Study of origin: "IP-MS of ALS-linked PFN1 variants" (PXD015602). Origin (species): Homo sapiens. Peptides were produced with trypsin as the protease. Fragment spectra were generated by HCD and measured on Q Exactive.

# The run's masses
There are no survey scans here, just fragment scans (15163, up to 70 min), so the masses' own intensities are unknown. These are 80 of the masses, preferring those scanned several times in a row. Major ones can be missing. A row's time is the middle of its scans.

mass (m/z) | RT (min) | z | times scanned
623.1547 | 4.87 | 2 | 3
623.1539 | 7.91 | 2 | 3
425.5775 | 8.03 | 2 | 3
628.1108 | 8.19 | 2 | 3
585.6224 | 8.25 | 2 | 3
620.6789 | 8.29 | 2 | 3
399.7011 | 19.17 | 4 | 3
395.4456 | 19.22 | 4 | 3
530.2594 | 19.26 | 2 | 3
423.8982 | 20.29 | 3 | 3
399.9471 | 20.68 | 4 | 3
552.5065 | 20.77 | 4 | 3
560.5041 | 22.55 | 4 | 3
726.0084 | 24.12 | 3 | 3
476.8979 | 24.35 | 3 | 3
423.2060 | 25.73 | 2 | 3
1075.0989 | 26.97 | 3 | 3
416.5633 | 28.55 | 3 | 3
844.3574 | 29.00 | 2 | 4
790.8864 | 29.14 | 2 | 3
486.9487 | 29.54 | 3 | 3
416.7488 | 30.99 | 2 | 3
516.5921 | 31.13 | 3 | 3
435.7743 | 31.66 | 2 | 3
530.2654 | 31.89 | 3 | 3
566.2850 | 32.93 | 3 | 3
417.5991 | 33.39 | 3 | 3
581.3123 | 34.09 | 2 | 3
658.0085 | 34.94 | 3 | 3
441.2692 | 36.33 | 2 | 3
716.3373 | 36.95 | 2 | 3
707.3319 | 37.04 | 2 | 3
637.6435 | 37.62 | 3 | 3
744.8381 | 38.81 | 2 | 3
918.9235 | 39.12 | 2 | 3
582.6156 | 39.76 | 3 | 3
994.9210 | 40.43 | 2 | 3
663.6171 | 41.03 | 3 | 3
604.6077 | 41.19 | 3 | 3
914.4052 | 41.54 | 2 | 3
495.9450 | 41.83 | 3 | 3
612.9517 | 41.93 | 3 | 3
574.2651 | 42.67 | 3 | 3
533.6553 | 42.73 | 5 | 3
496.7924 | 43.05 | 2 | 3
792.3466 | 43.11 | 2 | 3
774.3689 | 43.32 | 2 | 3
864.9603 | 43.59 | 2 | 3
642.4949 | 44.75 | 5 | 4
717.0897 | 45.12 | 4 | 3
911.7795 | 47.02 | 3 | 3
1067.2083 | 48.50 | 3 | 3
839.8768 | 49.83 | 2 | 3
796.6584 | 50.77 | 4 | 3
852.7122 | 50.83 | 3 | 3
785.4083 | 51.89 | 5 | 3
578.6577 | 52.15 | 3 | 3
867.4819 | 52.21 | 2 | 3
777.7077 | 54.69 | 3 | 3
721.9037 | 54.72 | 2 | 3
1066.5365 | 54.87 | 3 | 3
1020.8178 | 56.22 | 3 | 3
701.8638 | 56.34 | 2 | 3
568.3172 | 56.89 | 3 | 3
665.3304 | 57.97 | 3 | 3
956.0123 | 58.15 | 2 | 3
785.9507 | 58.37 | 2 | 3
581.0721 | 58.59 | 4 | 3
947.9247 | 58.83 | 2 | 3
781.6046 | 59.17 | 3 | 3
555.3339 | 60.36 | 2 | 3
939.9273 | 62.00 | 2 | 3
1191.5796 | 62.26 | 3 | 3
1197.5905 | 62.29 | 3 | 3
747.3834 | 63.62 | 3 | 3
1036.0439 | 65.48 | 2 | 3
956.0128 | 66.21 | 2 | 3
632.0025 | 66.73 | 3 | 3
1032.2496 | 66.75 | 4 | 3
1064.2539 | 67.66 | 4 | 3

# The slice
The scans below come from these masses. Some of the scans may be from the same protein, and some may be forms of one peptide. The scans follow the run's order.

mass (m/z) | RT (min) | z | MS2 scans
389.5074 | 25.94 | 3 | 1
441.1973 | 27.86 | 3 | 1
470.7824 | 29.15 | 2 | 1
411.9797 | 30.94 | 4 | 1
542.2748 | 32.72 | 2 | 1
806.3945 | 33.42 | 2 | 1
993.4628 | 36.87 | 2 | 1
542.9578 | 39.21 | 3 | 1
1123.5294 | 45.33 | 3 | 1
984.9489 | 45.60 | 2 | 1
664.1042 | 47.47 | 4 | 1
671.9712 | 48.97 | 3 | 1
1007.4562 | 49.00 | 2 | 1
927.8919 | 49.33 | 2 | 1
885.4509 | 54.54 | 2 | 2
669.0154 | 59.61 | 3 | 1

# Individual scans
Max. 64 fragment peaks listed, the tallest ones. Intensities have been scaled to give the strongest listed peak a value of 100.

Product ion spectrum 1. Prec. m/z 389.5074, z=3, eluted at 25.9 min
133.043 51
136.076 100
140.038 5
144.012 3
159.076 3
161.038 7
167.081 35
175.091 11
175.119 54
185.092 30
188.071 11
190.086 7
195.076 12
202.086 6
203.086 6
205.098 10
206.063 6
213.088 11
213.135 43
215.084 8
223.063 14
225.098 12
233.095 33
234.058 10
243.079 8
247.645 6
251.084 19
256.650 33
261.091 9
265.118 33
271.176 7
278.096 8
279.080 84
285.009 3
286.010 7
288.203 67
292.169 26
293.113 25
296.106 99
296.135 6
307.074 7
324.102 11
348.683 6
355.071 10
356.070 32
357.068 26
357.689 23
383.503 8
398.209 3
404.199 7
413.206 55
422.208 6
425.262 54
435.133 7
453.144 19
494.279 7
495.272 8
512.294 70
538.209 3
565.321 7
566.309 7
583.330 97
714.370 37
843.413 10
Peak assignments: 175.119 y1 | 288.203 y2 | 425.262 y3 | 213.135 y3^2+ | 512.294 y4 | 256.650 y4^2+ | 583.330 y5 | 292.169 y5^2+ | 714.370 y6 | 357.689 y6^2+ | 843.413 y7 | 422.208 y7^2+ | 324.102 b2 | 453.144 b3 | 271.176 y2-17 | 494.279 y4-18 | 495.272 y4-17 | 247.645 y4-18^2+ | 565.321 y5-18 | 566.309 y5-17 | 348.683 y6-18^2+ | 413.206 y7-18^2+ | 435.133 b3-18 | 133.043 a1 | 296.106 a2 | 383.503 precursor-18^3+ | 159.076 int. AS | 175.091 int. MA-28 | 203.086 int. MA | 225.098 int. SH | 233.095 int. EM-28 | 243.079 int. EM-18 | 261.091 int. EM | 265.118 int. YE-28 | 293.113 int. YE | 296.135 int. ASH | 136.076 imm Y
Peptide call: C(+57.02)YEMASHLR (high, 99%)
Protein: Profilin-1 (PFN1, P07737)

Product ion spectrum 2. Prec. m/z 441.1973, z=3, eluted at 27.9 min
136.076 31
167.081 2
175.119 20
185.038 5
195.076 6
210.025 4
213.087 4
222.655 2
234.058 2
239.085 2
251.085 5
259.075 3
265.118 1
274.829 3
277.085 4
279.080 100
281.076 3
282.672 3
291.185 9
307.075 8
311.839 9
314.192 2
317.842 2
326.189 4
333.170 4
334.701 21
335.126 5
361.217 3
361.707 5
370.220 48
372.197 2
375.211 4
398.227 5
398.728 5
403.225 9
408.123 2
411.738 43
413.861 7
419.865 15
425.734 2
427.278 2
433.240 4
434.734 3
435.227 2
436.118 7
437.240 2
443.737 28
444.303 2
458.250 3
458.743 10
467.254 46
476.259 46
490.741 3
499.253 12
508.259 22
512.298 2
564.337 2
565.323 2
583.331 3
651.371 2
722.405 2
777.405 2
Peak assignments: 175.119 y1 | 444.303 y3 | 222.655 y3^2+ | 291.185 y4^2+ | 334.701 y5^2+ | 370.220 y6^2+ | 443.737 y7^2+ | 508.259 y8^2+ | 307.075 b2 | 436.118 b3 | 314.192 y2-17 | 427.278 y3-17 | 564.337 y4-17 | 282.672 y4-17^2+ | 651.371 y5-17 | 326.189 y5-17^2+ | 722.405 y6-17 | 361.217 y6-18^2+ | 361.707 y6-17^2+ | 411.738 y7-64^2+ | 434.734 y7-18^2+ | 435.227 y7-17^2+ | 476.259 y8-64^2+ | 499.253 y8-18^2+ | 279.080 a2 | 408.123 a3 | 419.865 precursor-64^3+ | 259.075 int. EM(+15.99)-18 | 277.085 int. EM(+15.99) | 136.076 imm Y
Peptide call: C(+39.99)YEM(+15.99)ASHLRR (medium, 75%)
Protein: Profilin-1 (PFN1, P07737), if the peptide is right

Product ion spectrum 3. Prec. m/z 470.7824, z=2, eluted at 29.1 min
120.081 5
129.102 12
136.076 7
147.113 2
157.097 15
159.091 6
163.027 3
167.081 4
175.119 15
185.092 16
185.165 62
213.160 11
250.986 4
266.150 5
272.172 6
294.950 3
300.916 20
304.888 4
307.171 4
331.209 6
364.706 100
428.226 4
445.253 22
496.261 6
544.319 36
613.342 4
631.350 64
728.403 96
Peak assignments: 175.119 y1 | 331.209 y3 | 445.253 y4 | 544.319 y5 | 631.350 y6 | 728.403 y7 | 364.706 y7^2+ | 213.160 b2 | 428.226 y4-17 | 613.342 y6-18 | 307.171 y6-18^2+ | 185.165 a2 | 129.102 int. GV-28 | 157.097 int. GV | 167.081 int. PS-18 | 185.092 int. PS
Peptide call: LVPSVNGVR (high, 99%)
Protein: C-1-tetrahydrofolate synthase, cytoplasmic (MTHFD1, P11586)

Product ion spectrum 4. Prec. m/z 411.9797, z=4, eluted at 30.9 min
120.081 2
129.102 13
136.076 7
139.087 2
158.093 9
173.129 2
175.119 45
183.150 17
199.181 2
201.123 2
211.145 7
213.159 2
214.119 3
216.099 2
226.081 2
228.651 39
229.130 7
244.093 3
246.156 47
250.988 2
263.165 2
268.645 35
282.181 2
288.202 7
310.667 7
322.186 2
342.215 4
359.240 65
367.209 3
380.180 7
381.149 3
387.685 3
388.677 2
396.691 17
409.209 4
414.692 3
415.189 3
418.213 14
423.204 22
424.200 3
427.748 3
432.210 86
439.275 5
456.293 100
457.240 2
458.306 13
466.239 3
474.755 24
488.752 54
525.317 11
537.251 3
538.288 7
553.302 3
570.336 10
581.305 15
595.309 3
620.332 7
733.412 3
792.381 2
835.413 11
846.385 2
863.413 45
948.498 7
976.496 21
Peak assignments: 175.119 y1 | 246.156 y2 | 359.240 y3 | 456.293 y4 | 228.651 y4^2+ | 570.336 y5 | 244.093 b2 | 381.149 b3 | 537.251 b4 | 792.381 b7 | 396.691 b7^2+ | 863.413 b8 | 432.210 b8^2+ | 976.496 b9 | 488.752 b9^2+ | 538.288 b10^2+ | 595.309 b11^2+ | 158.093 y1-17 | 229.130 y2-17 | 342.215 y3-17 | 226.081 b2-18 | 387.685 b7-18^2+ | 846.385 b8-17 | 423.204 b8-18^2+ | 216.099 a2 | 835.413 a8 | 948.498 a9 | 183.150 int. PL-28 | 211.145 int. PL | 213.159 int. LV | 214.119 int. VN | 282.181 int. PLA
Peptide call: NEHRPASALVNPLAR (high, 99%)
Protein: Protein transport protein Sec16A (SEC16A, O15027)

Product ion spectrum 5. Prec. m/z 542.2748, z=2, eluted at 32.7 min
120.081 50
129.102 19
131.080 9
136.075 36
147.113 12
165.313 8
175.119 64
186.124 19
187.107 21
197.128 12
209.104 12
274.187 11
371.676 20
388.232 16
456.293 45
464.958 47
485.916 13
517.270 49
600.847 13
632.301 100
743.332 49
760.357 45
Peak assignments: 175.119 y1 | 274.187 y2 | 388.232 y3 | 517.270 y4 | 632.301 y5 | 760.357 y6 | 743.332 y6-17 | 371.676 y6-18^2+ | 197.128 a2
Peptide call: (-17.03)-QLVQDENVR (high, 99%)
Protein: Phosphatidylglycerophosphatase and protein-tyrosine phosphatase 1 (PTPMT1, Q8WUK0)

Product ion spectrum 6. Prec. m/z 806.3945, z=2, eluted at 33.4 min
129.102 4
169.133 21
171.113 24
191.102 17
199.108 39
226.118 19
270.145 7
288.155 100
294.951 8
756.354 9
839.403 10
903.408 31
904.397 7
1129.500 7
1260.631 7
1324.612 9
Peak assignments: 191.102 y2 | 288.155 y3 | 756.354 b8 | 903.408 b9 | 1324.612 b13 | 270.145 y3-18 | 839.403 y8-17 | 226.118 b3-17 | 1260.631 b13-64 | 171.113 int. PT-28 | 199.108 int. PT
Peptide call: GGKPEPPAM(+15.99)PQPVPTA with a sodium ion in place of a proton (+21.982 Da) (unlocalised) (low, 40%)
Protein: Small ribosomal subunit protein uS3 (RPS3, P23396), if the peptide is right

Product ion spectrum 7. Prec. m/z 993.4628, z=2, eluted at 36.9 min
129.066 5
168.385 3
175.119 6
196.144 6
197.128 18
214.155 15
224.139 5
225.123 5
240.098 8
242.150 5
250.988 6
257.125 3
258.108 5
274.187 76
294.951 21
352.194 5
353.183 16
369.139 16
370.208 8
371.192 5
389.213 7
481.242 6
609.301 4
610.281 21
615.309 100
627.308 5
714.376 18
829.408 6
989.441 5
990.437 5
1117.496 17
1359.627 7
Peak assignments: 175.119 y1 | 274.187 y2 | 389.213 y3 | 615.309 y5 | 714.376 y6 | 829.408 y7 | 989.441 y8 | 1117.496 y9 | 1359.627 y11 | 242.150 b2 | 370.208 b3 | 627.308 b5 | 224.139 b2-18 | 225.123 b2-17 | 352.194 b3-18 | 353.183 b3-17 | 481.242 b4-17 | 609.301 b5-18 | 610.281 b5-17 | 214.155 a2 | 197.128 int. VP | 240.098 int. QE-18 | 257.125 int. QQ | 258.108 int. QE | 371.192 int. QEL | 990.437 y8 isotope
Peptide call: QIQQELEQC(+57.02)DVPEDVR (high, 99%)
Protein: RNA-binding protein NOB1 (NOB1, Q9ULX3)

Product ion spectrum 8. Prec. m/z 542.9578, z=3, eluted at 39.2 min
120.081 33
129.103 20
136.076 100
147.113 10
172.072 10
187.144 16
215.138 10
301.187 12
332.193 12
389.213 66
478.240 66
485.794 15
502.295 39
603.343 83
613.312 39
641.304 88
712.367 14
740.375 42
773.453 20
Peak assignments: 147.113 y1 | 332.193 y3 | 389.213 y4 | 502.295 y5 | 603.343 y6 | 773.453 y8 | 478.240 b4 | 641.304 b5 | 740.375 b6 | 129.103 y1-18 | 613.312 a5 | 172.072 int. NG | 187.144 int. LT-28 | 215.138 int. LT | 120.081 imm F | 136.076 imm Y
Peptide call: RSSFYVNGLTLGGQK (high, 99%)
Protein: Profilin-1 (PFN1, P07737)

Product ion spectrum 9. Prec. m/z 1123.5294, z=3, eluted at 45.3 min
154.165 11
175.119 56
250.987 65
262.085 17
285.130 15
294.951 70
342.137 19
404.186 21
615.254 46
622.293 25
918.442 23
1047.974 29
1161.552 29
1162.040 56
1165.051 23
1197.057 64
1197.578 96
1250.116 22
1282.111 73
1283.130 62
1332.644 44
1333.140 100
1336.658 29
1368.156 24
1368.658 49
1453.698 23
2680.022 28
Peak assignments: none
Peptide call: no peptide assigned

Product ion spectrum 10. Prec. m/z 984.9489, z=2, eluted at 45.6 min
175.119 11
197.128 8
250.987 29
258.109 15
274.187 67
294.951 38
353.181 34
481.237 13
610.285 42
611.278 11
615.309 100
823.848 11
Against scan 7, the neutral mass is about 17.03 Da lighter. Shared peaks include that scan's y1, y2 and y5. Shifted by that mass: scan 7's b3 to 353.181, b5 to 610.285.
Peak assignments: 175.119 y1 | 274.187 y2 | 615.309 y5 | 353.181 b3 | 481.237 b4 | 610.285 b5 | 197.128 a2 | 258.109 int. QE
Peptide call: (-17.03)-QIQQELEQC(+57.02)DVPEDVR (fairly high, 90%)
Protein: RNA-binding protein NOB1 (NOB1, Q9ULX3)

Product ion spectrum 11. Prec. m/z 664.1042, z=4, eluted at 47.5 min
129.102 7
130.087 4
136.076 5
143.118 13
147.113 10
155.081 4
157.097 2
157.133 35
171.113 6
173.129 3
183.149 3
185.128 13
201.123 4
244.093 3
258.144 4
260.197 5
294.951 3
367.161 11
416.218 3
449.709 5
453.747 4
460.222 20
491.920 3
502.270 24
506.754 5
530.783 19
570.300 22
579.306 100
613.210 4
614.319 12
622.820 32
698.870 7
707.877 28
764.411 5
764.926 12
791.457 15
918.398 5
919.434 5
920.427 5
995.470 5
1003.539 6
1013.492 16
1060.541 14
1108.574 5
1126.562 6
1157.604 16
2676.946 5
Peak assignments: 147.113 y1 | 260.197 y2 | 791.457 y7 | 453.747 y8^2+ | 1003.539 y9 | 502.270 y9^2+ | 1060.541 y10 | 530.783 y10^2+ | 1157.604 y11 | 579.306 y11^2+ | 622.820 y12^2+ | 707.877 y14^2+ | 764.411 y15^2+ | 185.128 b2 | 416.218 b5 | 1013.492 b12 | 1126.562 b13 | 129.102 y1-18 | 130.087 y1-17 | 570.300 y11-18^2+ | 614.319 y12-17^2+ | 698.870 y14-18^2+ | 995.470 b12-18 | 1108.574 b13-18 | 157.133 a2 | 143.118 int. IG-28 | 155.081 int. PG | 171.113 int. IG | 173.129 int. LS-28 | 201.123 int. LS | 244.093 int. GEG | 258.144 int. IGS | 367.161 int. PGPN(+0.98)
Peptide call: AIGSSPLGSGEGLLGLSPGPN(+0.98)GHSHLLK (fairly high, 90%)
Protein: Isoform 2 of Ribonucleoprotein PTB-binding 1 (RAVER1, Q8IY67-2) (or a close relative)

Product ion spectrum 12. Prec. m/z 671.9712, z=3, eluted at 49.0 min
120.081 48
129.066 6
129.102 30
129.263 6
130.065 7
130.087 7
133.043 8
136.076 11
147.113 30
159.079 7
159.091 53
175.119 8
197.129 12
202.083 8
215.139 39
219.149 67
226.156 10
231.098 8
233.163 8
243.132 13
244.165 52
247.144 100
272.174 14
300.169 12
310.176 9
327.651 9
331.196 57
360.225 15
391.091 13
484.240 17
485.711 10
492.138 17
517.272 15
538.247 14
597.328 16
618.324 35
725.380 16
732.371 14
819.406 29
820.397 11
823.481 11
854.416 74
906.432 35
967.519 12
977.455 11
Peak assignments: 147.113 y1 | 244.165 y2 | 331.196 y3 | 517.272 y4 | 618.324 y5 | 732.371 y6 | 819.406 y7 | 906.432 y8 | 977.455 y9 | 247.144 b2 | 360.225 b3 | 129.102 y1-18 | 130.087 y1-17 | 226.156 y2-18 | 538.247 y10-17^2+ | 219.149 a2 | 202.083 int. SN | 272.174 int. IW-28 | 300.169 int. IW | 391.091 int. C(+57.02)DD | 492.138 int. TC(+57.02)DD | 120.081 imm F | 133.043 imm C(cam) | 159.091 imm W
Peptide call: VFIWTC(+57.02)DDASSNTWSPK (high, 99%)
Protein: Protein SEC13 homolog (SEC13, P55735)

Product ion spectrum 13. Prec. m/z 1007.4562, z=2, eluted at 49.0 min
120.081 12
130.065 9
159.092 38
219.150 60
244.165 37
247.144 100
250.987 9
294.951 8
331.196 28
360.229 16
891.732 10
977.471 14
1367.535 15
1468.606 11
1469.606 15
Same neutral mass as scan 12, at another charge and at about the same time. Recurring here: that scan's b2, b3, y2, y3 and y9.
Peak assignments: 244.165 y2 | 331.196 y3 | 977.471 y9 | 1367.535 y12 | 1468.606 y13 | 247.144 b2 | 360.229 b3 | 219.150 a2 | 120.081 imm F | 159.092 imm W | 1469.606 y13 isotope
Peptide call: VFIWTC(+57.02)DDASSNTWSPK (fairly high, 90%)
Protein: Protein SEC13 homolog (SEC13, P55735)

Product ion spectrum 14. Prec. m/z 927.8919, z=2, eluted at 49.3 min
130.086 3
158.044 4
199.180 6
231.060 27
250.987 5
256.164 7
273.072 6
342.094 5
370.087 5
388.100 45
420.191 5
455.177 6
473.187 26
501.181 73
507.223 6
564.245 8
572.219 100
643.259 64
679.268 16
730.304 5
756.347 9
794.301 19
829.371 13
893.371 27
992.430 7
Peak assignments: none
Peptide call: no peptide assigned

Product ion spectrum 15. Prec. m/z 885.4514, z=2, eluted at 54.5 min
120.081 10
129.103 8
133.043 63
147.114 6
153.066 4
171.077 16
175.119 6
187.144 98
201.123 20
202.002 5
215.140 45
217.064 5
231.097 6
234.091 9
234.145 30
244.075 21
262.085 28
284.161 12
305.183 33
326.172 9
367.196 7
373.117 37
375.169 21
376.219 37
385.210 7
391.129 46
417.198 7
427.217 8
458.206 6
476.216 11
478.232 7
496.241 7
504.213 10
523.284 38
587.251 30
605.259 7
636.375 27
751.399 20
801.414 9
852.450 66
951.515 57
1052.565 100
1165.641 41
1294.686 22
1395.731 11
Peak assignments: 147.114 y1 | 234.145 y2 | 305.183 y3 | 376.219 y4 | 523.284 y5 | 636.375 y6 | 751.399 y7 | 852.450 y8 | 951.515 y9 | 1052.565 y10 | 1165.641 y11 | 1294.686 y12 | 1395.731 y13 | 215.140 b2 | 375.169 b3 | 476.216 b4 | 605.259 b5 | 129.103 y1-18 | 458.206 b4-18 | 587.251 b5-18 | 187.144 a2 | 201.123 int. TV | 231.097 int. TE | 234.091 int. C(+57.02)T-28 | 244.075 int. C(+57.02)T-18 | 262.085 int. C(+57.02)T | 373.117 int. C(+57.02)TE-18 | 391.129 int. C(+57.02)TE | 417.198 int. TVTD | 504.213 int. LC(+57.02)TE | 120.081 imm F | 133.043 imm C(cam)
Peptide call: TLC(+57.02)TELTVTDIFAASK (high, 99%)
Protein: Interleukin-4 (IL4, P05112)

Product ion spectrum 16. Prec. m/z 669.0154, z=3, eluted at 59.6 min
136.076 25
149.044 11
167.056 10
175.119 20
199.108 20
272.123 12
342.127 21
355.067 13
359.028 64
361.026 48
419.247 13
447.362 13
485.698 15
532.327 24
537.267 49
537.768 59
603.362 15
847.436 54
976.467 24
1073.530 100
Peak assignments: 175.119 y1 | 419.247 y3 | 532.327 y4 | 603.362 y5 | 847.436 y7 | 976.467 y8 | 1073.530 y9 | 537.267 y9^2+ | 272.123 b3 | 342.127 int. PED | 136.076 imm Y | 537.768 y9^2+ isotope
Peptide call: VGDLLASYIPEDEALMLR (fairly high, 90%)
Protein: Sodium channel modifier 1 (SCNM1, Q9BWG6)

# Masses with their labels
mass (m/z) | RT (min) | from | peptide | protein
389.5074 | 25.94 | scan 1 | C(+57.02)YEMASHLR | PFN1
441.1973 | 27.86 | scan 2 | C(+39.99)YEM(+15.99)ASHLRR (uncertain) | PFN1, if the peptide is right
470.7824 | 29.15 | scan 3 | LVPSVNGVR | MTHFD1
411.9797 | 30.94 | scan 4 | NEHRPASALVNPLAR | SEC16A
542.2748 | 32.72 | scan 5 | (-17.03)-QLVQDENVR | PTPMT1
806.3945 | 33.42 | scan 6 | GGKPEPPAM(+15.99)PQPVPTA, carrying a sodium ion in place of a proton (+21.982 Da) at an undetermined site (only a guess) | RPS3, if the peptide is right
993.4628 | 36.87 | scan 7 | QIQQELEQC(+57.02)DVPEDVR | NOB1
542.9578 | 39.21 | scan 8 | RSSFYVNGLTLGGQK | PFN1
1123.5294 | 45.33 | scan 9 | unlabelled | -
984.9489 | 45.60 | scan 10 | (-17.03)-QIQQELEQC(+57.02)DVPEDVR | NOB1
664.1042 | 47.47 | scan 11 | AIGSSPLGSGEGLLGLSPGPN(+0.98)GHSHLLK | RAVER1 (or a close relative)
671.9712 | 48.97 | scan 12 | VFIWTC(+57.02)DDASSNTWSPK | SEC13
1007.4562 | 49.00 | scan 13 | VFIWTC(+57.02)DDASSNTWSPK | SEC13
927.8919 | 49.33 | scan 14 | unlabelled | -
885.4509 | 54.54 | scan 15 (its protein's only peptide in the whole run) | TLC(+57.02)TELTVTDIFAASK | IL4 (rests on one peptide)
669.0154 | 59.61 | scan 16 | VGDLLASYIPEDEALMLR | SCNM1

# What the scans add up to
- Scans 1 and 8: 2 peptides of Profilin-1 (PFN1, P07737). These scans cover residues 56-70 and 128-136 of its 140 residues. Scan 2 may belong here too.